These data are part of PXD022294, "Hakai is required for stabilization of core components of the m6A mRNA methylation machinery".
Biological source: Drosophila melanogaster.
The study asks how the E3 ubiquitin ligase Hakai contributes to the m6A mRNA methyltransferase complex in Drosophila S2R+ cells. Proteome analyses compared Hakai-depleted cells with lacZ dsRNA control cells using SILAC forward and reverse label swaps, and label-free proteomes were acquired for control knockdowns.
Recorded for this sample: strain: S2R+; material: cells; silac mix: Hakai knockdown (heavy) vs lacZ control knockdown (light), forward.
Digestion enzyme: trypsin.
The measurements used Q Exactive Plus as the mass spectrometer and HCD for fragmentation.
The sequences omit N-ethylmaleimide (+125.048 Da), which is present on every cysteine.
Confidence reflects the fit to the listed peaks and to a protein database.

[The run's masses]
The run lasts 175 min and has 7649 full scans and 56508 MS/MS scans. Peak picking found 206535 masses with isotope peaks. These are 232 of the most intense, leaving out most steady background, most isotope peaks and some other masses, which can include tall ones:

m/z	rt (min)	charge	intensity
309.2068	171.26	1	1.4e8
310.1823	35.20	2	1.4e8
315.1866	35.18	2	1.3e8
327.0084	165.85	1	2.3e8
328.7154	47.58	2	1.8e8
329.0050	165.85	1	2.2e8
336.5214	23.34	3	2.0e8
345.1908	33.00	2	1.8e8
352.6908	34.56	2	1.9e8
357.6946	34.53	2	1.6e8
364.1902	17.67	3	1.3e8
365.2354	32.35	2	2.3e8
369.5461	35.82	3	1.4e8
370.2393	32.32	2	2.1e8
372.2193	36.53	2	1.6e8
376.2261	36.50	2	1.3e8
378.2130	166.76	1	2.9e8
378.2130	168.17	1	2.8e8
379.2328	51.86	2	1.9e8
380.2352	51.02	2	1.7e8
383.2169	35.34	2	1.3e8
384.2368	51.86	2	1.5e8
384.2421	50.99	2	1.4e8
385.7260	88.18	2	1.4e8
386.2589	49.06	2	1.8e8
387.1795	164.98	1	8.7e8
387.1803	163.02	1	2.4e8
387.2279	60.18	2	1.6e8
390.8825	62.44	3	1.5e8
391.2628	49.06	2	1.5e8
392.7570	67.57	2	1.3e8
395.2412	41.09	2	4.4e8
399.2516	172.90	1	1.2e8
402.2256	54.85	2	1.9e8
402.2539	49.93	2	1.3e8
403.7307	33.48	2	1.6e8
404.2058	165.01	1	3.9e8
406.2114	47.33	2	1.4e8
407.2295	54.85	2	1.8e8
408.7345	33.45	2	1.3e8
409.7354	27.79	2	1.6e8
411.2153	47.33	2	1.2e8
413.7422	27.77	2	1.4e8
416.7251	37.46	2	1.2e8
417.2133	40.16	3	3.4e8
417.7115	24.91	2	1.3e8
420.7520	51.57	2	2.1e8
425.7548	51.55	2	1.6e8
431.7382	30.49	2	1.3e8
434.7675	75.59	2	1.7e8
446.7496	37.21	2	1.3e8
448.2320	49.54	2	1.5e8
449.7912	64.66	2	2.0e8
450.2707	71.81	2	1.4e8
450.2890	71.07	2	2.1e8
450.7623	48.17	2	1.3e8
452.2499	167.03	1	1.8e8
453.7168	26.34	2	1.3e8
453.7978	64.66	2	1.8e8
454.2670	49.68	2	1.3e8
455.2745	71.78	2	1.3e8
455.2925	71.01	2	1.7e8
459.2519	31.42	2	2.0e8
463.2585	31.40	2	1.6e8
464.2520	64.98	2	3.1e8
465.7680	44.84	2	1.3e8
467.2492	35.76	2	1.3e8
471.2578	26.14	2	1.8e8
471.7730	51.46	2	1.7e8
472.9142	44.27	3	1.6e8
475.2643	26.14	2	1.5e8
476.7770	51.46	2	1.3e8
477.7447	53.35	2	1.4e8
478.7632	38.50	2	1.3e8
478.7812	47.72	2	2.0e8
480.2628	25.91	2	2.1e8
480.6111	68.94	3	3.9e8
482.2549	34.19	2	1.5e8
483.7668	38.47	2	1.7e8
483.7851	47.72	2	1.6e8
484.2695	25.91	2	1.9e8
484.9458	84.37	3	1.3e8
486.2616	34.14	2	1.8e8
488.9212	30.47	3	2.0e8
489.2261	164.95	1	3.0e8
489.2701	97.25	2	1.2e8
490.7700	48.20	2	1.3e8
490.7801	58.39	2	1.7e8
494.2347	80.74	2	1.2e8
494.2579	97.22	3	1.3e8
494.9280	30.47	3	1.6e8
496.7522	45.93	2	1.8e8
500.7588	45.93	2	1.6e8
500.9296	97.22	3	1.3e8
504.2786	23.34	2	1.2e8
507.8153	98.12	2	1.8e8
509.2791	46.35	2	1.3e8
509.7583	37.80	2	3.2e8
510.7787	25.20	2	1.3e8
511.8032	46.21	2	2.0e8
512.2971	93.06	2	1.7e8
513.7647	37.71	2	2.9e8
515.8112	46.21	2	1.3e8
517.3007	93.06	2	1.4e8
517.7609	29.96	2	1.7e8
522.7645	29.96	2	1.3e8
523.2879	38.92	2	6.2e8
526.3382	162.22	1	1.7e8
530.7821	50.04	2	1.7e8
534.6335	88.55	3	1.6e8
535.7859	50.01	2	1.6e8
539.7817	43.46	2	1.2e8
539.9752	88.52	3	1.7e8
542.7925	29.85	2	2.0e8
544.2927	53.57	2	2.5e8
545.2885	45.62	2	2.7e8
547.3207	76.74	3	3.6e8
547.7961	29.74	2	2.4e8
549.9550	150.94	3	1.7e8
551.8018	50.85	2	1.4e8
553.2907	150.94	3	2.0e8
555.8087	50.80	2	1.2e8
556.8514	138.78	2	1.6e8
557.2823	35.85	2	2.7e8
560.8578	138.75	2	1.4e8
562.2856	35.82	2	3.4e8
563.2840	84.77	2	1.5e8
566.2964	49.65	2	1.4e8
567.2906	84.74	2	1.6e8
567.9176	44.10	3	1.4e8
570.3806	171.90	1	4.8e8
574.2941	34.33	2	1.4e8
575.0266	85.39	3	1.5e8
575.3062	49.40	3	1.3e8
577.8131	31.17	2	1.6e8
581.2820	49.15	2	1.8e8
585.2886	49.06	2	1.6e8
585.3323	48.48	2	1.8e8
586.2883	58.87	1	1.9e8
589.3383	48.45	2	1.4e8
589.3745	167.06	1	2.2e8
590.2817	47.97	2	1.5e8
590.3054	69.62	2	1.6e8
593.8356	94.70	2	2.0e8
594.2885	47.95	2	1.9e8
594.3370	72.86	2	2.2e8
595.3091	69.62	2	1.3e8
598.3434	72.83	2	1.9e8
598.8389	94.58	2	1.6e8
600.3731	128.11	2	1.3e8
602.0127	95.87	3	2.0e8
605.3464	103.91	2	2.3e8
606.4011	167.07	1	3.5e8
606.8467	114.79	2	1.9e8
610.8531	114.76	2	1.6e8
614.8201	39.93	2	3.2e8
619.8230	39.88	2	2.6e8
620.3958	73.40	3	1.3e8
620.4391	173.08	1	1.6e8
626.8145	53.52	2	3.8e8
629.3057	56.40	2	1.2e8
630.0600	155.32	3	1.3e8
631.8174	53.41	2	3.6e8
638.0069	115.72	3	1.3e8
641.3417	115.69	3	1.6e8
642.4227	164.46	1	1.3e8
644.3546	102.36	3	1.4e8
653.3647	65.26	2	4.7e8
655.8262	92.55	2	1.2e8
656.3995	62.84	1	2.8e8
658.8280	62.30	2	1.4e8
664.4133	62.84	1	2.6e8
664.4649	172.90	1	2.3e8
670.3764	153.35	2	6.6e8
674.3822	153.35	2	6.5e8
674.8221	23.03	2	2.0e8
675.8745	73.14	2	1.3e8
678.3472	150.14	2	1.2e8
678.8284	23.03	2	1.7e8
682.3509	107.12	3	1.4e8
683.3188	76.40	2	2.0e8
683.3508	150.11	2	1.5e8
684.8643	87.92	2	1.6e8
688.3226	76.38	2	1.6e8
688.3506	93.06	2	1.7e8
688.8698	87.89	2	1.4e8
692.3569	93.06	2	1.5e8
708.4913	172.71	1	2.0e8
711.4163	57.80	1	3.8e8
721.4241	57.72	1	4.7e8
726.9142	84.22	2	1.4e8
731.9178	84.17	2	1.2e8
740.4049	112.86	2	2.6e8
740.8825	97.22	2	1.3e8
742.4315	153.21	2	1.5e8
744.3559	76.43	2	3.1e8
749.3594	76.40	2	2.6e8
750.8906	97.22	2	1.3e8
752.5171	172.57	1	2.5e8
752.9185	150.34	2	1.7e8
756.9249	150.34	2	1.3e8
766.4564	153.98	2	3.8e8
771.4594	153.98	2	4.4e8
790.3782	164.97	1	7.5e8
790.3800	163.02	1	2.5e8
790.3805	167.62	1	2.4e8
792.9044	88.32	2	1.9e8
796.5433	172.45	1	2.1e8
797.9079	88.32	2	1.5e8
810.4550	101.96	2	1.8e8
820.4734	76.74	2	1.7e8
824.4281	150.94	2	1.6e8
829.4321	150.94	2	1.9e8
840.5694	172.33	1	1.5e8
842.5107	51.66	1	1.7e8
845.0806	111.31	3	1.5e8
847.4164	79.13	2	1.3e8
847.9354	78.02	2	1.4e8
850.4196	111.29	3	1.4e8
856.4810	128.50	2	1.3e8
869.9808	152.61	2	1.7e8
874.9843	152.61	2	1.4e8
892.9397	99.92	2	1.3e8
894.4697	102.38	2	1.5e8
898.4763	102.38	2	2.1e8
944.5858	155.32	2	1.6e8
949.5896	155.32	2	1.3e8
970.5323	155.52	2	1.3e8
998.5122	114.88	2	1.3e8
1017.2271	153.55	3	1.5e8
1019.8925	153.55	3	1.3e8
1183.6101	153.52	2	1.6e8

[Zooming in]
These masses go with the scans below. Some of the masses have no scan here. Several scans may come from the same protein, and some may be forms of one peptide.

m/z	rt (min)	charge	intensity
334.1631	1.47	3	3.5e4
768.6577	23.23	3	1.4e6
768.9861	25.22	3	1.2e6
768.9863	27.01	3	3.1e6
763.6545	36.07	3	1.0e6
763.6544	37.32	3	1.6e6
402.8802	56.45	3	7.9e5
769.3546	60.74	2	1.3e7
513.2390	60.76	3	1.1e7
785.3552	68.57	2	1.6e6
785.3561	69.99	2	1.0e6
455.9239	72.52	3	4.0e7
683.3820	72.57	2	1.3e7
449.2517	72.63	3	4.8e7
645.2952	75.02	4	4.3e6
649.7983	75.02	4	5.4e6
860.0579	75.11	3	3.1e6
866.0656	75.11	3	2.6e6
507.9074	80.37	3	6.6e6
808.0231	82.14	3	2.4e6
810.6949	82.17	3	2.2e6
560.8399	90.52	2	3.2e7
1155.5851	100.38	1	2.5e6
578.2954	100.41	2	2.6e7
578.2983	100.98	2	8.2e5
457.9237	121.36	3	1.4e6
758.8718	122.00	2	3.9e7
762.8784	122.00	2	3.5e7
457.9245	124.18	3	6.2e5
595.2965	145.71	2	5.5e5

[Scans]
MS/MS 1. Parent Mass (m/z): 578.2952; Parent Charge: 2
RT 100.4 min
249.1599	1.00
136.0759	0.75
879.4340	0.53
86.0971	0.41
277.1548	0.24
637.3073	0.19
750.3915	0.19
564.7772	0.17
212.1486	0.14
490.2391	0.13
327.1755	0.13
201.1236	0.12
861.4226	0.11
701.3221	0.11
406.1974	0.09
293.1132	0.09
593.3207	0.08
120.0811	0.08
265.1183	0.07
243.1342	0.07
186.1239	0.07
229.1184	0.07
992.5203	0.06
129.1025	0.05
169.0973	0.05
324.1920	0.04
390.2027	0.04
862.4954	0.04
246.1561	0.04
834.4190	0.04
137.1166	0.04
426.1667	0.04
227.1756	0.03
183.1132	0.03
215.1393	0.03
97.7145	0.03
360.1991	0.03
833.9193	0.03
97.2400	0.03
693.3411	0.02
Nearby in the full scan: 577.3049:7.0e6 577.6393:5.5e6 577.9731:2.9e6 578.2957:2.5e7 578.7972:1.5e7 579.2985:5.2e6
Best candidate: YIELFYDGK(+8)
Confidence: high
Matched peaks: 249.16 a2, 136.08 Imm-Y, 879.43 y7, 86.10 Imm-L/I, 277.15 b2, 637.31 y5, 750.39 y6, 212.15 y2, 490.24 y4, 327.18 y3, 861.42 y7-H2O, 406.20 b3, 120.08 Imm-F, 243.13 IE internal, 992.52 y8, 390.20 ELF internal, 137.12 y1-H2O, 426.17 FYD internal, 215.14 IE-CO internal

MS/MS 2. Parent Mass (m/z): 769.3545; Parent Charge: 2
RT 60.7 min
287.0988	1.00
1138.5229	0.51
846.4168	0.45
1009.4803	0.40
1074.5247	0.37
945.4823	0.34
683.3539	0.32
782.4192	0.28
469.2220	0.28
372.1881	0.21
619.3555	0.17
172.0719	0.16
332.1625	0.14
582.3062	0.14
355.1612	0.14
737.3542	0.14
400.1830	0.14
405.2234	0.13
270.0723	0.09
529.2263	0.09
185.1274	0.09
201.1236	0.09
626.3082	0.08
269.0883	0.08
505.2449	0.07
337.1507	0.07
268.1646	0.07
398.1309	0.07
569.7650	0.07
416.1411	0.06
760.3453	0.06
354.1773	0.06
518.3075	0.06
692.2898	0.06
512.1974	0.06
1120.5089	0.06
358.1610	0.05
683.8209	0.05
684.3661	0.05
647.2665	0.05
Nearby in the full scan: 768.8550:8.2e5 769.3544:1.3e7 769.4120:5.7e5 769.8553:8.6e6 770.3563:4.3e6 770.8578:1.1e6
Best candidate: GNDIEYYTIHM(ox)R(+10)
Confidence: high
Matched peaks: 287.10 b3, 1138.52 y8, 846.42 y6, 1009.48 y7, 1074.52 y8-CH4SO, 945.48 y7-CH4SO, 683.35 y5, 782.42 y6-CH4SO, 469.22 y3, 372.19 a4, 619.36 y5-CH4SO, 172.07 b2, 332.16 y2, 582.31 y4, 737.35 prec-CH4SO²⁺, 400.18 b4, 405.22 y3-CH4SO, 270.07 b3-NH3, 529.23 b5, 185.13 y1, 626.31 y9²⁺, 269.09 b3-H2O, 505.24 y7²⁺, 268.16 y2-CH4SO, 569.77 y8²⁺, 760.35 prec-H2O²⁺, 518.31 y4-CH4SO, 692.29 b6, 512.20 b5-NH3, 1120.51 y8-H2O, 358.16 DIE internal, 683.82 y10²⁺

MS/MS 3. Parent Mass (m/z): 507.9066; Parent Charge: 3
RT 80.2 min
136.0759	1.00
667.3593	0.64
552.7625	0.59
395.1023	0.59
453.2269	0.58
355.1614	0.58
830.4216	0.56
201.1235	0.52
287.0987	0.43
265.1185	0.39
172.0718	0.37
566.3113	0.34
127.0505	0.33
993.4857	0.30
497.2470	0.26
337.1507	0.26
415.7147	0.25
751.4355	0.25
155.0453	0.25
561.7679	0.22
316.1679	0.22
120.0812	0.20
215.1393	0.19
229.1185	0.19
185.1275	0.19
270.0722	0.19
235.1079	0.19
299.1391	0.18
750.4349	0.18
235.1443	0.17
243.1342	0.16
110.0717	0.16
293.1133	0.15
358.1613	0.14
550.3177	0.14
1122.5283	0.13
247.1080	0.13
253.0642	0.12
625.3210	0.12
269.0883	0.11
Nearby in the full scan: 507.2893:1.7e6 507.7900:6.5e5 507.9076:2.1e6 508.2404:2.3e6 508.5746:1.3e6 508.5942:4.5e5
Against scan 2, this peptide measures about 16.00 Da lighter. Shared peaks include that scan's b2, b3 and y1. Shifted by that mass: that scan's y2 to 316.17, y3 to 453.23, y4 to 566.31, y5 to 667.36, y6 to 830.42.
Best candidate: GNDIEYYTIHMR(+10)
Confidence: high
Matched peaks: 136.08 Imm-Y, 667.36 y5, 552.76 y8-H2O²⁺, 453.23 y3, 830.42 y6, 201.12 DI-CO internal, 287.10 b3, 265.12 YT internal, 172.07 b2, 566.31 y4, 993.49 y7, 497.25 y7²⁺, 415.71 y6²⁺, 155.05 b2-NH3, 561.77 y8²⁺, 316.17 y2, 215.14 TI internal, 229.12 DI internal, 185.13 y1, 270.07 b3-NH3, 299.14 y2-NH3, 243.13 IE internal, 110.07 Imm-H, 293.11 EY internal, 358.16 DIE internal, 1122.53 y8, 247.11 YT-H2O internal, 269.09 b3-H2O

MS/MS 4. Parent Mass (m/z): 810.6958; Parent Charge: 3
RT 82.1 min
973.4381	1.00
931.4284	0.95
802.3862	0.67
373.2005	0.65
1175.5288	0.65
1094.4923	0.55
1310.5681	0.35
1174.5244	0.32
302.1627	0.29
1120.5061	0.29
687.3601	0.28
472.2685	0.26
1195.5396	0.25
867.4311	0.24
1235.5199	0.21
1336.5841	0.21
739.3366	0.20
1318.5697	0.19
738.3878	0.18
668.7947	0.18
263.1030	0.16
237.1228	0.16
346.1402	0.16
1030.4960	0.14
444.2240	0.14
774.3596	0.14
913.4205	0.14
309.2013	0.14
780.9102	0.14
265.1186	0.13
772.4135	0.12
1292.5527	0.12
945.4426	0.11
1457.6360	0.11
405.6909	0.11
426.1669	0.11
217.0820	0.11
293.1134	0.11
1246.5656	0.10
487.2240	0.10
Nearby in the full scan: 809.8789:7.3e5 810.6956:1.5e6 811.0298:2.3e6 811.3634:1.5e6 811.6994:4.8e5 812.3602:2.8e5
Best candidate: GLHSGTADAYFDTYEDSQVAM(ox)K(+8)
Confidence: high
Matched peaks: 973.44 b10, 931.43 y8, 802.39 y7, 373.20 y3, 1094.49 y9, 1310.57 y11, 302.16 y2, 1120.51 b11, 687.36 y6, 472.27 y4, 1195.54 y10, 867.43 y8-CH4SO, 1336.58 b13, 739.34 b8, 1318.57 b13-H2O, 738.39 y7-CH4SO, 668.79 b13²⁺, 263.10 FD internal, 237.12 TY-CO internal, 1030.50 y9-CH4SO, 913.42 y8-H2O, 309.20 y3-CH4SO, 265.12 TY internal, 1292.55 y11-H2O, 945.44 a10, 1457.64 y12, 405.69 b9²⁺, 426.17 YFD internal, 217.08 DT internal, 293.11 YE internal, 1246.57 y11-CH4SO, 487.22 b10²⁺

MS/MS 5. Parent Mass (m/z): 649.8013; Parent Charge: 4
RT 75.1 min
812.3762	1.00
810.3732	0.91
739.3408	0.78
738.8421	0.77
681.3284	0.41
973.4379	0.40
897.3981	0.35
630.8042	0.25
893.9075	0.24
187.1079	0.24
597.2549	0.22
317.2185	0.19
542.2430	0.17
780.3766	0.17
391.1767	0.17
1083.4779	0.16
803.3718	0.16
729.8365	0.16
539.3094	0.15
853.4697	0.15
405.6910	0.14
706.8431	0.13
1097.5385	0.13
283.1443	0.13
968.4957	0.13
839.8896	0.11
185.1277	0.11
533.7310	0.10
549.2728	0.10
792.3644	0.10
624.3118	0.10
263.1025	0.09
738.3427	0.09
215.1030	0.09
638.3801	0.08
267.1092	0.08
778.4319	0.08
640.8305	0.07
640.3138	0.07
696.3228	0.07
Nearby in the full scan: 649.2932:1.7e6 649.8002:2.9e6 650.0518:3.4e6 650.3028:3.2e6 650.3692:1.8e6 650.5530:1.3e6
Against scan 4, the neutral mass is about 166.11 Da heavier. The peaks in common include scan 4's b8, b9²⁺ and b10. Shifted by that mass: that scan's y3 to 539.31 (y4 here), y4 to 638.38 (y5 here), y6 to 853.47 (y7 here), y7 to 968.50 (y8 here), y8 to 1097.54 (y9 here).
Best candidate: GLHSGTADAYFDTYEDSQVAM(ox)K(+8)R(+10)
Confidence: high
Matched peaks: 812.38 y13²⁺, 810.37 b9, 739.34 b8, 738.84 y12²⁺, 681.33 y11²⁺, 973.44 b10, 630.80 y10²⁺, 893.91 y14²⁺, 780.38 y13-CH4SO²⁺, 803.37 y13-H2O²⁺, 729.84 y12-H2O²⁺, 539.31 y4, 853.47 y7, 405.69 b9²⁺, 706.84 y12-CH4SO²⁺, 1097.54 y9, 968.50 y8, 185.13 y1, 549.27 y9²⁺, 792.36 b9-H2O, 624.31 b7, 263.10 FD internal, 638.38 y5

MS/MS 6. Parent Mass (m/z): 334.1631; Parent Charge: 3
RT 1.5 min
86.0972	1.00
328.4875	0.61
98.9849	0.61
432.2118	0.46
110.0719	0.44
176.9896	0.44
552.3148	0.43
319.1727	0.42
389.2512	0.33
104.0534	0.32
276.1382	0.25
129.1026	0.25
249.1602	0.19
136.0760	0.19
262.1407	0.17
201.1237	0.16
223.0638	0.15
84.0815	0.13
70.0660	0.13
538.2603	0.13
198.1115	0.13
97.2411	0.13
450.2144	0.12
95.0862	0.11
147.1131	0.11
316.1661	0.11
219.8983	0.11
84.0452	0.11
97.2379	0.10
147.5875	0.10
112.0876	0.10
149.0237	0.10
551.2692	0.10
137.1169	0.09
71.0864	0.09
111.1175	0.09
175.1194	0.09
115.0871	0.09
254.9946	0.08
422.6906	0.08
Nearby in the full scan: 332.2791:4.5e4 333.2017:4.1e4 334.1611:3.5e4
Best candidate: HREQMGSR
Confidence: high
Matched peaks: 328.49 prec-NH3³⁺, 432.21 y7²⁺, 110.07 Imm-H, 319.17 y3, 104.05 Imm-M, 276.14 b4²⁺, 450.21 y4, 84.05 Imm-E-H2O, 147.59 b2²⁺, 112.09 Imm-R-NH3, 551.27 b4, 175.12 y1

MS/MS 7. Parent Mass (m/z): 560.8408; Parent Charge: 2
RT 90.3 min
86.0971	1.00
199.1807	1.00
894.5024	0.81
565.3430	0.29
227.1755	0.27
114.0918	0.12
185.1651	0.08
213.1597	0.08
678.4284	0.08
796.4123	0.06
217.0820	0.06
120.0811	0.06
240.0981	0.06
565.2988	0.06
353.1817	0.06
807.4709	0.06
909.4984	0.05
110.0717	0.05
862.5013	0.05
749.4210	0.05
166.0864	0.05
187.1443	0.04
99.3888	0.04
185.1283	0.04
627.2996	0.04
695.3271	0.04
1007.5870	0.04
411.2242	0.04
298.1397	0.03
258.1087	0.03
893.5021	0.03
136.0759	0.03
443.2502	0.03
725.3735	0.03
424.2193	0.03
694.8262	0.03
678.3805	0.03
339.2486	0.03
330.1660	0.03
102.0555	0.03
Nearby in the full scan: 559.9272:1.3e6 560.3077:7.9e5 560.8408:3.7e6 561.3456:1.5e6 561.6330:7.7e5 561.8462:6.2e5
Best candidate: not identified

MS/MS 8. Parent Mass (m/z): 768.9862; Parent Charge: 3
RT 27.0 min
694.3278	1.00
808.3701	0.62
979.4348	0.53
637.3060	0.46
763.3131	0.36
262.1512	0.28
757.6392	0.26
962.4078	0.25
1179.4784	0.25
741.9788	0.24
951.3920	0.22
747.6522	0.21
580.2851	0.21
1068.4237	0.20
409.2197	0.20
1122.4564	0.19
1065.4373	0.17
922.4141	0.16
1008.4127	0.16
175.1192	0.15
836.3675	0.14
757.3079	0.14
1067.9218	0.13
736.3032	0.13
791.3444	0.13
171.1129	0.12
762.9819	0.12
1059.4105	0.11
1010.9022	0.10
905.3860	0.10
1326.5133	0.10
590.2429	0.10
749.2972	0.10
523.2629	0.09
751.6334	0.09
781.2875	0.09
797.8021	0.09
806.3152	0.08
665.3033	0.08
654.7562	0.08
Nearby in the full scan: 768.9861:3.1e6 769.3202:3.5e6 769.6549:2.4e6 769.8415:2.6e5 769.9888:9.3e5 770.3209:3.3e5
Best candidate: GLNGGEHGGGN(deam)GGGGM(ox)GNNGGGNFSR
Confidence: high
Matched peaks: 694.33 y7, 808.37 y8, 979.43 y10, 637.31 y6, 763.31 prec-NH3³⁺, 262.15 y2, 962.41 y10-NH3, 1179.48 b15, 951.39 b11, 747.65 prec-CH4SO³⁺, 580.29 y5, 1068.42 y24²⁺ isotope, 409.22 y3, 1122.46 b14, 1065.44 b13, 922.41 y9, 1008.41 b12, 175.12 y1, 836.37 b10, 1067.92 y24²⁺, 791.34 y8-NH3, 171.11 b2, 762.98 prec-H2O³⁺, 1059.41 y24-NH3²⁺, 1010.90 y23²⁺, 905.39 y9-NH3, 1326.51 b16, 590.24 b15²⁺, 749.30 b18²⁺, 523.26 y4, 797.80 b19-NH3²⁺, 806.32 b19²⁺, 665.30 b7, 654.76 b16-H2O²⁺

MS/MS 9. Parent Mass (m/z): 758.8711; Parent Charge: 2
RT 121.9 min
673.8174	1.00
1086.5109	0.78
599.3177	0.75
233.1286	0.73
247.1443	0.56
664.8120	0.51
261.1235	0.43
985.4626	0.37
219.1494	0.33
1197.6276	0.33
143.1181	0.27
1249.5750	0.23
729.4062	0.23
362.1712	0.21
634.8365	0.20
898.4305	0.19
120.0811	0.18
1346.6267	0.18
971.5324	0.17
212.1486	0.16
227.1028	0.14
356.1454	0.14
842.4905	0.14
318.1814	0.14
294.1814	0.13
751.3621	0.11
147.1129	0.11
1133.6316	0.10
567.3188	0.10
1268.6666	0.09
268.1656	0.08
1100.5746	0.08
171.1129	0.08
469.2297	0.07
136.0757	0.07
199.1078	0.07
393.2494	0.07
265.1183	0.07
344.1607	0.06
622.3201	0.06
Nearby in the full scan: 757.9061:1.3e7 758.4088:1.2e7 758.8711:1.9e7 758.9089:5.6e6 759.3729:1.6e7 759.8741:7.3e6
Best candidate: GLPYTSFENDVFK
Confidence: high
Matched peaks: 673.82 y11²⁺, 1086.51 y9, 233.13 PY-CO internal, 247.14 VF internal, 664.81 y11-H2O²⁺, 261.12 PY internal, 985.46 y8, 219.15 VF-CO internal, 143.12 a2, 1249.58 y10, 362.17 PYT internal, 898.43 y7, 120.08 Imm-F, 1346.63 y11, 294.18 y2, 751.36 y6, 147.11 y1, 268.17 b3, 171.11 b2, 136.08 Imm-Y, 393.25 y3, 265.12 YT internal, 344.16 PYT-H2O internal, 622.32 y5

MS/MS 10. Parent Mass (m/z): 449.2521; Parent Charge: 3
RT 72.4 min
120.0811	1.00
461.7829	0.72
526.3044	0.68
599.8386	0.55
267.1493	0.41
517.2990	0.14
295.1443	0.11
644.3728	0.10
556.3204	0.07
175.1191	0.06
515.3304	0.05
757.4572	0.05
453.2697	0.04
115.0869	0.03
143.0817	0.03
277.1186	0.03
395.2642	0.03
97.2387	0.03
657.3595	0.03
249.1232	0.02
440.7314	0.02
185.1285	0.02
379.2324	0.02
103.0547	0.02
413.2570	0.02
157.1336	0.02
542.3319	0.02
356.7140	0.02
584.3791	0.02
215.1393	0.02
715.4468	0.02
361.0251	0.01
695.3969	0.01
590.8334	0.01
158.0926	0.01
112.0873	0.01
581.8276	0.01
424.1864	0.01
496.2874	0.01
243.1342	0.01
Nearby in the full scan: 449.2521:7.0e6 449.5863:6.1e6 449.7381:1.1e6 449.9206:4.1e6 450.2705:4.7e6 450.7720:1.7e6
Best candidate: FFEPIRPANVR
Confidence: high
Matched peaks: 120.08 Imm-F, 461.78 y8²⁺, 526.30 y9²⁺, 599.84 y10²⁺, 267.15 a2, 517.30 y9-H2O²⁺, 295.14 b2, 556.32 y5, 175.12 y1, 453.27 y8-NH3²⁺, 277.12 FE internal, 249.12 FE-CO internal, 413.26 y7²⁺, 356.71 y6²⁺, 695.40 y6-NH3, 590.83 y10-H2O²⁺, 158.09 y1-NH3, 112.09 Imm-R-NH3, 424.19 b3, 496.29 EPIR internal

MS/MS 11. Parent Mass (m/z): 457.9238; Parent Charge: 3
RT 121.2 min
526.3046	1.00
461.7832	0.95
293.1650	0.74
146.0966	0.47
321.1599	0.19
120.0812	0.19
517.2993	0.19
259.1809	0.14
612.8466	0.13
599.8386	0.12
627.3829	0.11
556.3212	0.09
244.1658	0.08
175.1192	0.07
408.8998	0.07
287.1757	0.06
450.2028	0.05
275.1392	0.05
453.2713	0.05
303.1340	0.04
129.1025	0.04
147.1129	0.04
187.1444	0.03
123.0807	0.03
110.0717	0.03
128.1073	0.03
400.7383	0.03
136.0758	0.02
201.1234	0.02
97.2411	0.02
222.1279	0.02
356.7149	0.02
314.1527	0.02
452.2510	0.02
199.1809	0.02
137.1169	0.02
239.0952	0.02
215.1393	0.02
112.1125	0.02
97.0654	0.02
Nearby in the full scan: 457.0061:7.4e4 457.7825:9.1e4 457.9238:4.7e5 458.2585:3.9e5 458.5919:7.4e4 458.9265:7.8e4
Compared with scan 10, the neutral mass is about 26.02 Da heavier. The peaks in common include scan 10's y1, y5, y6²⁺, y8²⁺, y9²⁺ and y10²⁺. Shifted by that mass: scan 10's b2 to 321.16, b3 to 450.20.
Best candidate: (+26)-FFEPIRPANVR
Confidence: medium
Matched peaks: 526.30 y9²⁺, 461.78 y8²⁺, 293.17 a2, 146.10 a1, 321.16 b2, 120.08 Imm-F, 517.30 y9-H2O²⁺, 599.84 y10²⁺, 556.32 y5, 175.12 y1, 450.20 b3, 453.27 y8-NH3²⁺, 356.71 y6²⁺, 452.25 prec-NH3³⁺

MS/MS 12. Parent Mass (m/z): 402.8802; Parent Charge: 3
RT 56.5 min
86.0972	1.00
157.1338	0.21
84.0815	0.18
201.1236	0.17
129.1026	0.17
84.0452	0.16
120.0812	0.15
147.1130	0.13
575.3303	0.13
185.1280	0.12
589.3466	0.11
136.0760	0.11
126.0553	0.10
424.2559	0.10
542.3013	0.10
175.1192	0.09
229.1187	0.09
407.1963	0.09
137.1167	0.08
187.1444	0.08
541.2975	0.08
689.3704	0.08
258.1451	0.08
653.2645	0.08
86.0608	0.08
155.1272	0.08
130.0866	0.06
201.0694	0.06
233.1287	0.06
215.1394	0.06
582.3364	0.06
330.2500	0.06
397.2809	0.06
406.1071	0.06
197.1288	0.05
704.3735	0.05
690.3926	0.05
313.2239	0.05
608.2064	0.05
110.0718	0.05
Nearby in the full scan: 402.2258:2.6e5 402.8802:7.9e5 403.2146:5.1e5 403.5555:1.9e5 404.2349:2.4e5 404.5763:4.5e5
Best candidate: unidentified

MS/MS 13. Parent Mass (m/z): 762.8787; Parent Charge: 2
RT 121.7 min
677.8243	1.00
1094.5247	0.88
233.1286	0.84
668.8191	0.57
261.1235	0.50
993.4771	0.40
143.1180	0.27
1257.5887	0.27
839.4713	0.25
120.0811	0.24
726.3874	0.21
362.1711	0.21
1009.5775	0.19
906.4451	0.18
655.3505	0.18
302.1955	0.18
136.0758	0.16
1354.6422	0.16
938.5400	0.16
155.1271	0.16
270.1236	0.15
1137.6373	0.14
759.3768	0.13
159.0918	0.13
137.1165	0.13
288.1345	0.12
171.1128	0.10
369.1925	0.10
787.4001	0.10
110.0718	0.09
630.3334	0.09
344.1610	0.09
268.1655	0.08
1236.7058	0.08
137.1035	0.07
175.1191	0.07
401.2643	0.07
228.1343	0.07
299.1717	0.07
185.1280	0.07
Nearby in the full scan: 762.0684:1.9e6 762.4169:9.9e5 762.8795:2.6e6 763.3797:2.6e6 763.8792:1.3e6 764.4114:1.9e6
Compared with scan 9, the neutral mass is about 8.02 Da heavier. Recurring here: scan 9's b2 and b3. Moved by the same mass: scan 9's y1 to 155.13, y2 to 302.20, y3 to 401.26, y5 to 630.33, y6 to 759.38.
Best candidate: GLPYTSFENDVFK(+8)
Confidence: high
Matched peaks: 677.82 y11²⁺, 1094.52 y9, 233.13 PY-CO internal, 668.82 y11-H2O²⁺, 261.12 PY internal, 993.48 y8, 143.12 a2, 1257.59 y10, 120.08 Imm-F, 362.17 PYT internal, 906.45 y7, 302.20 y2, 136.08 Imm-Y, 1354.64 y11, 155.13 y1, 759.38 y6, 137.12 y1-H2O, 171.11 b2, 630.33 y5, 344.16 PYT-H2O internal, 268.17 b3, 401.26 y3

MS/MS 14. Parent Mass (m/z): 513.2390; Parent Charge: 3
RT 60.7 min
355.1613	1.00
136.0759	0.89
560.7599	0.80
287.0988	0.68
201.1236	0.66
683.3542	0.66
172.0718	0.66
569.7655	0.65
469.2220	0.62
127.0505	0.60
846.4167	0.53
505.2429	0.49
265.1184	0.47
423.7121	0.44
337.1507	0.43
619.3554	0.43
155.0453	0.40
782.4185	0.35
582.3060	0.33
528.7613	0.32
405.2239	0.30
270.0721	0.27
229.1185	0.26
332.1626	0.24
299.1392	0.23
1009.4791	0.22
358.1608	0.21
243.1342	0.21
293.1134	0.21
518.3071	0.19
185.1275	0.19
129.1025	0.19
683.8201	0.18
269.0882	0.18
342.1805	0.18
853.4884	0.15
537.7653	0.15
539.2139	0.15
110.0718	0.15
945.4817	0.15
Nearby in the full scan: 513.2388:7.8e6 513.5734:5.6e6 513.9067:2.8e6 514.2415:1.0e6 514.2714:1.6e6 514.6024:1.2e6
Same neutral mass as scan 2, in a different charge state and at about the same time. Shared peaks include that scan's y3, y4, y5, y6, y7, y7²⁺, y8²⁺ and y10²⁺.
Best candidate: GNDIEYYTIHM(ox)R(+10)
Confidence: high
Matched peaks: 136.08 Imm-Y, 560.76 y8-H2O²⁺, 287.10 b3, 201.12 DI-CO internal, 683.35 y5, 172.07 b2, 569.77 y8²⁺, 469.22 y3, 846.42 y6, 505.24 y7²⁺, 265.12 YT internal, 423.71 y6²⁺, 619.36 y5-CH4SO, 155.05 b2-NH3, 782.42 y6-CH4SO, 582.31 y4, 405.22 y3-CH4SO, 270.07 b3-NH3, 229.12 DI internal, 332.16 y2, 1009.48 y7, 358.16 DIE internal, 243.13 IE internal, 293.11 EY internal, 518.31 y4-CH4SO, 185.13 y1, 683.82 y10²⁺, 269.09 b3-H2O, 342.18 y5²⁺, 537.77 y8-CH4SO²⁺, 110.07 Imm-H, 945.48 y7-CH4SO

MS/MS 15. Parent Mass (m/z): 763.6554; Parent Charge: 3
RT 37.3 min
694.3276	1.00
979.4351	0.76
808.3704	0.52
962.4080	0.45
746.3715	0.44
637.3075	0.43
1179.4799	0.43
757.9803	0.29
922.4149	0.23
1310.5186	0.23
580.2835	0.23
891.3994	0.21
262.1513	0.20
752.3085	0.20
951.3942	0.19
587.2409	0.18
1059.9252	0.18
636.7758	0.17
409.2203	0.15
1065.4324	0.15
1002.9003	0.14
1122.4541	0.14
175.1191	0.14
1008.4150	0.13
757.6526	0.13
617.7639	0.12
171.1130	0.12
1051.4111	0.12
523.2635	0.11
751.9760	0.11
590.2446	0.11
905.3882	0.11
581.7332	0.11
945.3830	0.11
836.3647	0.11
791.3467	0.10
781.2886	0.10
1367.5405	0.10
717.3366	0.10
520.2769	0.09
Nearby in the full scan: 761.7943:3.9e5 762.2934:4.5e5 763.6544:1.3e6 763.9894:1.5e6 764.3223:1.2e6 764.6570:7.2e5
Compared with scan 8, the neutral mass is about 15.99 Da lighter. The peaks in common include scan 8's y3, y4, y5, y6, y7, y8, y9 and y10. Shifted by that mass, divided by the ion's charge: that scan's b16 to 1310.52, y23²⁺ to 1002.90, y24²⁺ to 1059.93.
Best candidate: GLNGGEHGGGN(deam)GGGGMGNNGGGNFSR
Confidence: fairly high
Matched peaks: 694.33 y7, 979.44 y10, 808.37 y8, 962.41 y10-NH3, 637.31 y6, 1179.48 b15, 757.98 prec-NH3³⁺, 922.41 y9, 1310.52 b16, 580.28 y5, 262.15 y2, 951.39 b11, 1059.93 y24²⁺, 409.22 y3, 1065.43 b13, 1002.90 y23²⁺, 1122.45 b14, 175.12 y1, 1008.42 b12, 757.65 prec-H2O³⁺, 171.11 b2, 1051.41 y24-NH3²⁺, 523.26 y4, 590.24 b15²⁺, 905.39 y9-NH3, 581.73 b15-NH3²⁺, 836.36 b10, 791.35 y8-NH3, 1367.54 b17

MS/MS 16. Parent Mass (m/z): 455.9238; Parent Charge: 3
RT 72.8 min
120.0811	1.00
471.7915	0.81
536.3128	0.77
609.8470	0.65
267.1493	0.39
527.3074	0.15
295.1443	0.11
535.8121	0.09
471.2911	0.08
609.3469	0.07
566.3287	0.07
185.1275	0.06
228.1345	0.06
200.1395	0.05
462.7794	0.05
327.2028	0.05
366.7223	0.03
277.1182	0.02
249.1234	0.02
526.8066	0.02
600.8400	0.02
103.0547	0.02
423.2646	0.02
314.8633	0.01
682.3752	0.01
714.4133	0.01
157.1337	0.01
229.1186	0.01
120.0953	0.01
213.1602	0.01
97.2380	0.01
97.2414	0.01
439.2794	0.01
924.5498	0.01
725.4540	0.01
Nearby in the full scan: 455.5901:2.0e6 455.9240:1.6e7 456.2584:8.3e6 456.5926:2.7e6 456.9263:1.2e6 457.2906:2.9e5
Compared with scan 10, the neutral mass is about 20.02 Da heavier. Recurring here: scan 10's b2. Shifted by that mass, divided by the ion's charge: that scan's y6²⁺ to 366.72, y7²⁺ to 423.26, y8²⁺ to 471.79, y9²⁺ to 536.31, y10²⁺ to 609.85.
Best candidate: FFEPIR(+10)PANVR(+10)
Confidence: high
Matched peaks: 120.08 Imm-F, 471.79 y8²⁺, 536.31 y9²⁺, 609.85 y10²⁺, 267.15 a2, 527.31 y9-H2O²⁺, 295.14 b2, 566.33 y5, 185.13 y1, 366.72 y6²⁺, 277.12 FE internal, 249.12 FE-CO internal, 600.84 y10-H2O²⁺, 423.26 y7²⁺, 314.86 y8³⁺

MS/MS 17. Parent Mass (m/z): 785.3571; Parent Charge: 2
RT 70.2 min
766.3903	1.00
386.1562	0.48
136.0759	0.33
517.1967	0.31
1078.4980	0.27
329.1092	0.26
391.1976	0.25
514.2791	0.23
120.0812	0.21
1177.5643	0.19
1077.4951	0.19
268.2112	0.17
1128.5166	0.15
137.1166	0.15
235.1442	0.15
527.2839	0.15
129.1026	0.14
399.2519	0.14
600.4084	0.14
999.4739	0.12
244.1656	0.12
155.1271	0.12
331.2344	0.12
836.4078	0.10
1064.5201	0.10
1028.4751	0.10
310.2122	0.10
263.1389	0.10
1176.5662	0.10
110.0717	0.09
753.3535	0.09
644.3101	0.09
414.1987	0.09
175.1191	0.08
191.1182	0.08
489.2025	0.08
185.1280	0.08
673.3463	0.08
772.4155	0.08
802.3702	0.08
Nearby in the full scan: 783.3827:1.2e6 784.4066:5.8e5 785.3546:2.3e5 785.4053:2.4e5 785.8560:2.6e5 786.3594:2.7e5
Best candidate: (ac)-GNDIEYYTIHM(ox)R
Confidence: medium
Matched peaks: 136.08 Imm-Y, 329.11 b3, 1128.52 y8, 999.47 y7, 836.41 y6, 1064.52 y8-CH4SO, 110.07 Imm-H, 753.35 prec-CH4SO²⁺, 175.12 y1, 673.35 y5, 772.42 y6-CH4SO

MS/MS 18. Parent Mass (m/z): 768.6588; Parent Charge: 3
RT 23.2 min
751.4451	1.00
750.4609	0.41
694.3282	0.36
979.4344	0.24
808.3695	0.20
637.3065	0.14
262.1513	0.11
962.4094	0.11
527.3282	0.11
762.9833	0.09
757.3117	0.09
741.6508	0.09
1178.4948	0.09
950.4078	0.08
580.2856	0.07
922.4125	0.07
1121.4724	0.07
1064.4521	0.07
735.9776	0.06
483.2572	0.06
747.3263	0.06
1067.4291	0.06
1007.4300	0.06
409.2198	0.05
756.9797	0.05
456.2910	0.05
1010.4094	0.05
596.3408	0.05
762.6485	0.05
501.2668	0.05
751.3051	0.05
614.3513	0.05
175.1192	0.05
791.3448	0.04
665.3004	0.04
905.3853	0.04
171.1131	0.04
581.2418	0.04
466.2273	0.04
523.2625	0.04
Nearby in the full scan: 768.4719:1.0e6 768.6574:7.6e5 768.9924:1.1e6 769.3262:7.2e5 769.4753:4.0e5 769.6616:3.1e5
Relative to scan 8, this peptide measures about 0.98 Da lighter. Shared peaks include scan 8's y3, y4, y5, y6, y7, y8, y9 and y10. Moved by the same mass: that scan's b11 to 950.41, b12 to 1007.43, b13 to 1064.45, b14 to 1121.47, b15 to 1178.49.
Best candidate: GLNGGEHGGGNGGGGM(ox)GNNGGGNFSR
Confidence: high
Matched peaks: 694.33 y7, 979.43 y10, 808.37 y8, 637.31 y6, 262.15 y2, 962.41 y10-NH3, 762.98 prec-NH3³⁺, 1178.49 b15, 950.41 b11, 580.29 y5, 922.41 y9, 1121.47 b14, 1064.45 b13, 747.33 prec-CH4SO³⁺, 1067.43 y24²⁺, 1007.43 b12, 409.22 y3, 1010.41 y23²⁺, 762.65 prec-H2O³⁺, 175.12 y1, 791.34 y8-NH3, 665.30 b7, 905.39 y9-NH3, 171.11 b2, 581.24 b15-NH3²⁺, 523.26 y4

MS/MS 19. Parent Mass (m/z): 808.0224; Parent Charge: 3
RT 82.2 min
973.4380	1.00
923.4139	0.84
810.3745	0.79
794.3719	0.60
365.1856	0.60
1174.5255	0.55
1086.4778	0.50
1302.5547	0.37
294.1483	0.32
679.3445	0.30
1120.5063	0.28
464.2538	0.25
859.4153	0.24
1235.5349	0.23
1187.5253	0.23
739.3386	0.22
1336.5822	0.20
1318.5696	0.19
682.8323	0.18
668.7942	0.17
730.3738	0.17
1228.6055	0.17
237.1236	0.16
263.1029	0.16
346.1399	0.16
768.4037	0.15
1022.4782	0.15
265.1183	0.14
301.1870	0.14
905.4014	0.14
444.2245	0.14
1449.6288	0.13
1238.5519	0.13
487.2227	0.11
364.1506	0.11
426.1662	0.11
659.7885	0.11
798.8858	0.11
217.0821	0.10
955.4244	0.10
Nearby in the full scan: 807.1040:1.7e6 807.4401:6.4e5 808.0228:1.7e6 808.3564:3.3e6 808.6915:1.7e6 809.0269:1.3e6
Against scan 4, this peptide measures about 8.02 Da lighter. Shared peaks include that scan's b8, b10, b10²⁺, b11, b13 and b13²⁺. Moved by the same mass: scan 4's y2 to 294.15, y3 to 365.19, y4 to 464.25, y6 to 679.34, y7 to 794.37.
Best candidate: GLHSGTADAYFDTYEDSQVAM(ox)K
Confidence: high
Matched peaks: 973.44 b10, 923.41 y8, 810.37 b9, 794.37 y7, 365.19 y3, 1086.48 y9, 1302.55 y11, 294.15 y2, 679.34 y6, 1120.51 b11, 464.25 y4, 859.42 y8-CH4SO, 1235.53 b12, 1187.53 y10, 739.34 b8, 1336.58 b13, 1318.57 b13-H2O, 668.79 b13²⁺, 730.37 y7-CH4SO, 237.12 TY-CO internal, 263.10 FD internal, 346.14 FDT-H2O internal, 1022.48 y9-CH4SO, 265.12 TY internal, 301.19 y3-CH4SO, 905.40 y8-H2O, 1449.63 y12, 1238.55 y11-CH4SO, 487.22 b10²⁺, 364.15 FDT internal, 426.17 YFD internal, 659.79 b13-H2O²⁺, 217.08 DT internal, 955.42 b10-H2O

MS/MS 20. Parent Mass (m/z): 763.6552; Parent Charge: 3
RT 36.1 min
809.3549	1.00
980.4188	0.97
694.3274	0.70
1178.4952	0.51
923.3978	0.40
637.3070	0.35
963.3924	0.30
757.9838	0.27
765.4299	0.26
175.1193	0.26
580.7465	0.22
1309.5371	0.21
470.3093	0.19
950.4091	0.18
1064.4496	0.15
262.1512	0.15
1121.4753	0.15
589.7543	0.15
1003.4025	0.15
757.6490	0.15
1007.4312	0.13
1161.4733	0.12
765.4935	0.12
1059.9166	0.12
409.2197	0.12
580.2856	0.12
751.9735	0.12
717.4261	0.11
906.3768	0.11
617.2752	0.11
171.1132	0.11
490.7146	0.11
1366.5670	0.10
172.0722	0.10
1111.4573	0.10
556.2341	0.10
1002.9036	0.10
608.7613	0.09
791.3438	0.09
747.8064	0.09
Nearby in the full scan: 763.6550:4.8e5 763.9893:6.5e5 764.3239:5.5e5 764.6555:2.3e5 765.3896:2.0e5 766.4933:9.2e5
Same precursor as scan 15. A modification may sit on another residue here, which would move the fragments between the two sites. Recurring here: scan 15's y1, y2, y3, y5, y6, y7, y23²⁺ and y24²⁺.
Best candidate: GLNGGEHGGGNGGGGMGNN(deam)GGGNFSR
Confidence: high
Matched peaks: 809.35 y8, 980.42 y10, 694.33 y7, 1178.50 b15, 923.40 y9, 637.31 y6, 963.39 y10-NH3, 757.98 prec-NH3³⁺, 175.12 y1, 580.75 b15-H2O²⁺, 1309.54 b16, 950.41 b11, 1064.45 b13, 262.15 y2, 1121.48 b14, 589.75 b15²⁺, 1003.40 y23²⁺ isotope, 757.65 prec-H2O³⁺, 1007.43 b12, 1161.47 b15-NH3, 1059.92 y24²⁺, 409.22 y3, 580.29 y5, 906.38 y9-NH3, 171.11 b2, 490.71 y10²⁺, 1366.57 b17, 172.07 NG internal, 1111.46 y11, 556.23 y11²⁺, 1002.90 y23²⁺, 791.34 y8-H2O

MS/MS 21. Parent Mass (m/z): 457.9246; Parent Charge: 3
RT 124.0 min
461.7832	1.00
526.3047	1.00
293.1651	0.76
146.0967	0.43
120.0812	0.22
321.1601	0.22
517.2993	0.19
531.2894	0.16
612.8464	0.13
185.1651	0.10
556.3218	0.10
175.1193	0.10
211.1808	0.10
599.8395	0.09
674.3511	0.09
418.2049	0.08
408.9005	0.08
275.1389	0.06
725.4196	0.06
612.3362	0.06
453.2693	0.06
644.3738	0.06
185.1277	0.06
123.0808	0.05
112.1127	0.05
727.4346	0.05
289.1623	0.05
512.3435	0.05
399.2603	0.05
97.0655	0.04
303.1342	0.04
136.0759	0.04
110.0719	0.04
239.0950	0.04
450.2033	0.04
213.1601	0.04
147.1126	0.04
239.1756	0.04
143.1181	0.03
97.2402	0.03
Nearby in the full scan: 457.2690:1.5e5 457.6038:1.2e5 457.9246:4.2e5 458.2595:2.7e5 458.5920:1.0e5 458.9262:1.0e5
Compared with scan 10, this peptide measures about 26.02 Da heavier. Shared peaks include that scan's y1, y5, y8²⁺, y9²⁺ and y10²⁺. Moved by the same mass: scan 10's b2 to 321.16, b3 to 450.20.
Best candidate: (+26)-FFEPIRPANVR
Confidence: low
Matched peaks: 461.78 y8²⁺, 526.30 y9²⁺, 293.17 a2, 146.10 a1, 120.08 Imm-F, 321.16 b2, 517.30 y9-H2O²⁺, 556.32 y5, 175.12 y1, 599.84 y10²⁺, 453.27 y8-NH3²⁺, 450.20 b3

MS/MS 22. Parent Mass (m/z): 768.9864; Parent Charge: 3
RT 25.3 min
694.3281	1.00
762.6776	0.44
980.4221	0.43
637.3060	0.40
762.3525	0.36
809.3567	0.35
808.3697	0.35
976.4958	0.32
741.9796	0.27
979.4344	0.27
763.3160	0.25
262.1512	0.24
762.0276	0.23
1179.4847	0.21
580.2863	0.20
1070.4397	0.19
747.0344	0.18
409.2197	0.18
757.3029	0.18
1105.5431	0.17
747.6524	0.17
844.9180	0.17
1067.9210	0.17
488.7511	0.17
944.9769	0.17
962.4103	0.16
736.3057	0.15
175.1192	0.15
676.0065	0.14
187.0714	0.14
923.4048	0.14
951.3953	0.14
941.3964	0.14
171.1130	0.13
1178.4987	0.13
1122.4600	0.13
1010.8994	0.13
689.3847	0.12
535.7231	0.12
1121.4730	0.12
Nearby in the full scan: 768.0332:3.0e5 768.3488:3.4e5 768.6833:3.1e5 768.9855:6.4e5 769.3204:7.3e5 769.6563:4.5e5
Best candidate: GLNGGEHGGGN(deam)GGGGM(ox)GNNGGGNFSR
Confidence: low
Could also be: GLNGGEHGGGNGGGGM(ox)GNN(deam)GGGNFSR [very low]; GLNGGEHGGGNGGGGM(ox)GN(deam)NGGGNFSR [very low]; GLN(deam)GGEHGGGNGGGGM(ox)GNNGGGNFSR [very low]
Matched peaks, taking the likeliest candidate: 694.33 y7, 637.31 y6, 808.37 y8, 979.43 y10, 763.32 prec-NH3³⁺, 262.15 y2, 1179.48 b15, 580.29 y5, 409.22 y3, 747.65 prec-CH4SO³⁺, 1067.92 y24²⁺, 962.41 y10-NH3, 175.12 y1, 187.07 GE internal, 951.40 b11, 171.11 b2, 1122.46 b14, 1010.90 y23²⁺

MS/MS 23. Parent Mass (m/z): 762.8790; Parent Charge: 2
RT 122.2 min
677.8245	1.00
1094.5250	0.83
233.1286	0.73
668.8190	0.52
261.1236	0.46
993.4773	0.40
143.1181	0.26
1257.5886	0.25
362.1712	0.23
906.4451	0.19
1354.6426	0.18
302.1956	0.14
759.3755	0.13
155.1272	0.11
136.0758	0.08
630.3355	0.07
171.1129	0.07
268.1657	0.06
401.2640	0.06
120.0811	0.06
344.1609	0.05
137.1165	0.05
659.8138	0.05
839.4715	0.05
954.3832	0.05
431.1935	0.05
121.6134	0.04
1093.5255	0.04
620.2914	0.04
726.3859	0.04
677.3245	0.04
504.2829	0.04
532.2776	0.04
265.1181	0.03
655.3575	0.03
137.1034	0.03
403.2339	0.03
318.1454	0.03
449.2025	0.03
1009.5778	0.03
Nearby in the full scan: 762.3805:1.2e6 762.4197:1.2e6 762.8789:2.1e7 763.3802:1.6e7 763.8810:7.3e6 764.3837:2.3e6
The same precursor as scan 13 and at about the same time. Shared peaks include that scan's y5, y6, y7, y8, y9, y10, y11 and y11²⁺.
Best candidate: GLPYTSFENDVFK(+8)
Confidence: high
Matched peaks: 677.82 y11²⁺, 1094.53 y9, 233.13 PY-CO internal, 668.82 y11-H2O²⁺, 261.12 PY internal, 993.48 y8, 143.12 a2, 1257.59 y10, 362.17 PYT internal, 906.45 y7, 1354.64 y11, 302.20 y2, 759.38 y6, 155.13 y1, 136.08 Imm-Y, 630.34 y5, 171.11 b2, 268.17 b3, 401.26 y3, 120.08 Imm-F, 344.16 PYT-H2O internal, 137.12 y1-H2O, 620.29 y10-H2O²⁺, 504.28 a5, 532.28 b5, 265.12 YT internal, 449.20 PYTS internal

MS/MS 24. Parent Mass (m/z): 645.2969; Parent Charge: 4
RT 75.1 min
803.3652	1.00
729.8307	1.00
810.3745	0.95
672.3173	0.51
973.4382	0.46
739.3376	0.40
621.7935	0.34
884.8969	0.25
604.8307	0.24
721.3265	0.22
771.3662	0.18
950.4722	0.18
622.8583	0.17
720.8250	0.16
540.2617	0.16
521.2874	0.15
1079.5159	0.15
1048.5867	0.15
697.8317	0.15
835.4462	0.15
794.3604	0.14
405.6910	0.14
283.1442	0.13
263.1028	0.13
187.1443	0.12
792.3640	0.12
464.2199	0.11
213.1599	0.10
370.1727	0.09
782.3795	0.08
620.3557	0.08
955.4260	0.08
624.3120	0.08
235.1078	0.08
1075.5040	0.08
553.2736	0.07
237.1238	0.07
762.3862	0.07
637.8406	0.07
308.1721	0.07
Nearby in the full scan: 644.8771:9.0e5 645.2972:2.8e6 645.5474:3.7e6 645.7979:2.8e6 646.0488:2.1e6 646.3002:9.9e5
Compared with scan 19, the neutral mass is about 156.11 Da heavier. Recurring here: scan 19's b8, b9 and b10. Shifted by that mass: scan 19's y3 to 521.29 (y4 here), y4 to 620.36 (y5 here), y6 to 835.45 (y7 here), y7 to 950.47 (y8 here), y8 to 1079.52 (y9 here).
Best candidate: GLHSGTADAYFDTYEDSQVAM(ox)KR
Confidence: high
Matched peaks: 803.37 y13²⁺, 729.83 y12²⁺, 810.37 b9, 672.32 y11²⁺, 973.44 b10, 739.34 b8, 621.79 y10²⁺, 884.90 y14²⁺, 721.33 b8-H2O, 771.37 y13-CH4SO²⁺, 950.47 y8, 720.83 y12-H2O²⁺, 540.26 y9²⁺, 521.29 y4, 1079.52 y9, 697.83 y12-CH4SO²⁺, 835.45 y7, 794.36 y13-H2O²⁺, 405.69 b9²⁺, 263.10 FD internal, 792.36 b9-H2O, 370.17 b8²⁺, 782.38 a9, 620.36 y5, 955.43 b10-H2O, 624.31 b7, 235.11 AY internal, 553.27 b6, 308.17 b3

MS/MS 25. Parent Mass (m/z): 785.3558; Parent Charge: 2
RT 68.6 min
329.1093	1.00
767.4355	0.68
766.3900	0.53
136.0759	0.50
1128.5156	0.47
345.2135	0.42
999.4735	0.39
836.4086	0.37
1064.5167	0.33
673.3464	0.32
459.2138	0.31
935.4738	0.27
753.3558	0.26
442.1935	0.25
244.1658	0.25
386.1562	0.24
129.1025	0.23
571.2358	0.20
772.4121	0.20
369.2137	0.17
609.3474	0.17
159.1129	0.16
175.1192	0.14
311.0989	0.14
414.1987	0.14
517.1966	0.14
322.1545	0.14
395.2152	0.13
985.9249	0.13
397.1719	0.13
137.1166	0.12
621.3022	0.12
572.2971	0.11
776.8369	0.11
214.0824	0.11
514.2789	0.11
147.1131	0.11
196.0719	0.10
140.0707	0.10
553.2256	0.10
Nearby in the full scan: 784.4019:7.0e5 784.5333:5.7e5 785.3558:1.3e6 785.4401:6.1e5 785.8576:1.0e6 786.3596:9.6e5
Best candidate: (ac)-GNDIEYYTIHM(ox)R
Confidence: fairly high
Matched peaks: 329.11 b3, 136.08 Imm-Y, 1128.52 y8, 999.47 y7, 836.41 y6, 1064.52 y8-CH4SO, 673.35 y5, 459.21 y3, 935.47 y7-CH4SO, 753.36 prec-CH4SO²⁺, 442.19 b4, 571.24 b5, 772.41 y6-CH4SO, 609.35 y5-CH4SO, 175.12 y1, 311.10 b3-H2O, 414.20 a4, 322.15 y2, 395.22 y3-CH4SO, 621.30 y9²⁺, 572.30 y4, 776.84 prec-NH3²⁺, 214.08 b2, 196.07 b2-H2O, 553.23 b5-H2O

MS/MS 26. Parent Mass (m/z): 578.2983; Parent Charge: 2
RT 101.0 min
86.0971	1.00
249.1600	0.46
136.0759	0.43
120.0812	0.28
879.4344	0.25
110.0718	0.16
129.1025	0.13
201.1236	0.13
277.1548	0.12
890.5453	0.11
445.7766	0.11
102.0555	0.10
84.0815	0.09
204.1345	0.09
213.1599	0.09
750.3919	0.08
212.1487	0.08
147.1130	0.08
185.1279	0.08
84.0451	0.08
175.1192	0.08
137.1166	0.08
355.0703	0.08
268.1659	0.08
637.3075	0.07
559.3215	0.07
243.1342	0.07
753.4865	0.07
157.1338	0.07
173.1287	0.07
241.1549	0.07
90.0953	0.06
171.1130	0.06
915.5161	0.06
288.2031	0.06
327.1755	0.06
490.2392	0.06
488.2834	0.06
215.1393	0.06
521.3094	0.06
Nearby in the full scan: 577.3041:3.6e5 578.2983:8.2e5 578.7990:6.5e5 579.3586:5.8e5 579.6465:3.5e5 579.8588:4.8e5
Same precursor as scan 1. Shared peaks include that scan's b2, y2, y3, y4, y5, y6 and y7.
Best candidate: YIELFYDGK(+8)
Confidence: high
Matched peaks: 86.10 Imm-L/I, 249.16 a2, 136.08 Imm-Y, 120.08 Imm-F, 879.43 y7, 277.15 b2, 102.06 Imm-E, 750.39 y6, 212.15 y2, 84.05 Imm-E-H2O, 137.12 y1-H2O, 637.31 y5, 243.13 IE internal, 327.18 y3, 490.24 y4, 215.14 IE-CO internal

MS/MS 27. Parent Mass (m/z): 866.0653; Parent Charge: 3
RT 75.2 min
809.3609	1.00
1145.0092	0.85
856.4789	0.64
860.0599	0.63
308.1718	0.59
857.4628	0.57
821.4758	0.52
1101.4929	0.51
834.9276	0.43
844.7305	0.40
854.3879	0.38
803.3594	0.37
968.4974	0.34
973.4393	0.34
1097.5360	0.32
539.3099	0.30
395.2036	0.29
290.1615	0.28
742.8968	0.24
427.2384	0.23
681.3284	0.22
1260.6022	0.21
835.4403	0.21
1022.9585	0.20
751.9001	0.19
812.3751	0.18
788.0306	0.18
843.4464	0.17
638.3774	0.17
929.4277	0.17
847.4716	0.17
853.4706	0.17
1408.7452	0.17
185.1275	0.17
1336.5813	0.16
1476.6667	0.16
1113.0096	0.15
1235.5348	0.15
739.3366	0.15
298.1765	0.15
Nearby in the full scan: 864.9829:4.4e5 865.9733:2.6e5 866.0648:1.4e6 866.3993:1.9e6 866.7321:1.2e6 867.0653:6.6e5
The same neutral mass as scan 5, at another charge and at about the same time. Shared peaks include that scan's y1, y4, y5, y7, y8, y9, y11²⁺ and y13²⁺.
Best candidate: GLHSGTADAYFDTYEDSQVAM(ox)K(+8)R(+10)
Confidence: high
Matched peaks: 809.36 y21³⁺, 1145.01 y20²⁺, 860.06 prec-H2O³⁺, 308.17 b3, 1101.49 y19²⁺, 844.73 prec-CH4SO³⁺, 968.50 y8, 973.44 b10, 1097.54 y9, 539.31 y4, 395.20 b4, 290.16 b3-H2O, 427.24 y7²⁺, 681.33 y11²⁺, 1260.60 y10, 812.38 y13²⁺, 638.38 y5, 929.43 y15²⁺, 853.47 y7, 185.13 y1, 1336.58 b13, 1476.67 y12, 1113.01 y20-CH4SO²⁺, 1235.53 b12, 739.34 b8

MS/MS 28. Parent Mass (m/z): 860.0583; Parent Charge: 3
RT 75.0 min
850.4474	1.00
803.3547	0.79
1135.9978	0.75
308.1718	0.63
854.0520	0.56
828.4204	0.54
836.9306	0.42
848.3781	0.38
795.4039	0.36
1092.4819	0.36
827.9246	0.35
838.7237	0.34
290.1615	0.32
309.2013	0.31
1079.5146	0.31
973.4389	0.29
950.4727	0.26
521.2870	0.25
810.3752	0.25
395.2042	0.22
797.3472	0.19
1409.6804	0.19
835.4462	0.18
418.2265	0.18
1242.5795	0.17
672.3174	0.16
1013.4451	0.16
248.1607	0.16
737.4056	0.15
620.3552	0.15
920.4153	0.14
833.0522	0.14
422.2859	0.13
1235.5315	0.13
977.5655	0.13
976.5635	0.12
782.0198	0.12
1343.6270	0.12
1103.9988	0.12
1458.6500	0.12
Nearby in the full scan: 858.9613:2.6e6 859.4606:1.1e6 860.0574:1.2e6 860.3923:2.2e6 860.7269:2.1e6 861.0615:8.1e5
Same neutral mass as scan 24, at another charge and at about the same time. The peaks in common include that scan's b9, b10, y4, y5, y7, y8, y9 and y11²⁺.
Best candidate: GLHSGTADAYFDTYEDSQVAM(ox)KR
Confidence: high
Matched peaks: 803.35 y21³⁺, 1136.00 y20²⁺, 308.17 b3, 854.05 prec-H2O³⁺, 1092.48 y19²⁺, 838.72 prec-CH4SO³⁺, 290.16 b3-H2O, 1079.51 y9, 973.44 b10, 950.47 y8, 521.29 y4, 810.38 b9, 395.20 b4, 835.45 y7, 418.23 y7²⁺, 1242.58 y10, 672.32 y11²⁺, 1013.45 y17²⁺, 620.36 y5, 920.42 y15²⁺, 1235.53 b12, 1343.63 y11, 1104.00 y20-CH4SO²⁺, 1458.65 y12

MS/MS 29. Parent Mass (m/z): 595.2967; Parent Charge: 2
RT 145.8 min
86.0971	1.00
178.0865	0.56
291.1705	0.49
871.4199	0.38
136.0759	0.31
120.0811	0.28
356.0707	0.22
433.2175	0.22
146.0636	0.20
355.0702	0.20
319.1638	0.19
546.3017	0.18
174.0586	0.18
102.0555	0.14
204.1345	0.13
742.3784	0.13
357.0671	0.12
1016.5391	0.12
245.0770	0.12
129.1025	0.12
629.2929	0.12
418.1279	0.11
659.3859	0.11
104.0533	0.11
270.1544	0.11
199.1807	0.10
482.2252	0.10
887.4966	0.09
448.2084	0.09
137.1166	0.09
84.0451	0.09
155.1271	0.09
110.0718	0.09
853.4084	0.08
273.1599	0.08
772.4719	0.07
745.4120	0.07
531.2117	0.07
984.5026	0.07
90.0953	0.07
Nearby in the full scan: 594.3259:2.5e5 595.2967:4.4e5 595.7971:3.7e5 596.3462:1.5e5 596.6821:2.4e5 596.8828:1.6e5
Best candidate: (ac)-YIELFYDGK
Confidence: fairly high
Matched peaks: 86.10 Imm-L/I, 178.09 a1, 291.17 a2, 871.42 b6, 136.08 Imm-Y, 120.08 Imm-F, 319.16 b2, 102.06 Imm-E, 204.13 y2, 742.38 y6, 129.10 y1-H2O, 629.29 y5, 482.23 y4, 448.21 b3, 84.05 Imm-E-H2O, 853.41 b6-H2O, 984.50 y8

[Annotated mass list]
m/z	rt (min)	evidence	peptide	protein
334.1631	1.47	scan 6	HREQMGSR	glo
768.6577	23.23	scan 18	GLNGGEHGGGNGGGGM(ox)GNNGGGNFSR	glo
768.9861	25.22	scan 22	GLNGGEHGGGN(deam)GGGGM(ox)GNNGGGNFSR (site uncertain)	glo
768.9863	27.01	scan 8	GLNGGEHGGGN(deam)GGGGM(ox)GNNGGGNFSR	glo
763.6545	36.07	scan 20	GLNGGEHGGGNGGGGMGNN(deam)GGGNFSR	glo
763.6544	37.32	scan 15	GLNGGEHGGGN(deam)GGGGMGNNGGGNFSR	glo
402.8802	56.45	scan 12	unknown	-
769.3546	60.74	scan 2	GNDIEYYTIHM(ox)R(+10)	glo
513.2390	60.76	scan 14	GNDIEYYTIHM(ox)R(+10)	glo
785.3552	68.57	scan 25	(ac)-GNDIEYYTIHM(ox)R	glo
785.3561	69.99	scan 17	(ac)-GNDIEYYTIHM(ox)R (uncertain)	glo, if the peptide is right
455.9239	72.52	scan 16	FFEPIR(+10)PANVR(+10)	glo
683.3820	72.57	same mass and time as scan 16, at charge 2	FFEPIR(+10)PANVR(+10)	glo
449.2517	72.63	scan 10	FFEPIRPANVR	glo
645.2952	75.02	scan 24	GLHSGTADAYFDTYEDSQVAM(ox)KR	glo
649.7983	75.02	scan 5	GLHSGTADAYFDTYEDSQVAM(ox)K(+8)R(+10)	glo
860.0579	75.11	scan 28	GLHSGTADAYFDTYEDSQVAM(ox)KR	glo
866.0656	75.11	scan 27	GLHSGTADAYFDTYEDSQVAM(ox)K(+8)R(+10)	glo
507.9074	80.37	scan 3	GNDIEYYTIHMR(+10)	glo
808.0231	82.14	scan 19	GLHSGTADAYFDTYEDSQVAM(ox)K	glo
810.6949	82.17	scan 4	GLHSGTADAYFDTYEDSQVAM(ox)K(+8)	glo
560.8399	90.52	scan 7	unknown	-
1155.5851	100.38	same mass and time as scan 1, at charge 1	YIELFYDGK(+8)	glo
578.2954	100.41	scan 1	YIELFYDGK(+8)	glo
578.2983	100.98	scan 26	YIELFYDGK(+8)	glo
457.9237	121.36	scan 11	(+26)-FFEPIRPANVR (uncertain)	glo, if the peptide is right
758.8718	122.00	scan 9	GLPYTSFENDVFK	glo
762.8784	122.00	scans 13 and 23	GLPYTSFENDVFK(+8)	glo
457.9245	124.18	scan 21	(+26)-FFEPIRPANVR (uncertain)	glo, if the peptide is right
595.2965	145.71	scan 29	(ac)-YIELFYDGK	glo

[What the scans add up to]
- Scans 1, 2, 3, 4, 5, 6, 8, 9, 10, 13, 14, 15, 16, 18, 19, 20, 22, 23, 24, 25, 26, 27, 28 and 29: 8 peptides of Glorund, isoform D (glo, A0ACD4DAT6). These scans cover residues 475-510, 517-556 and 559-584 of its 586 residues. Scans 11, 17 and 21 may belong here too.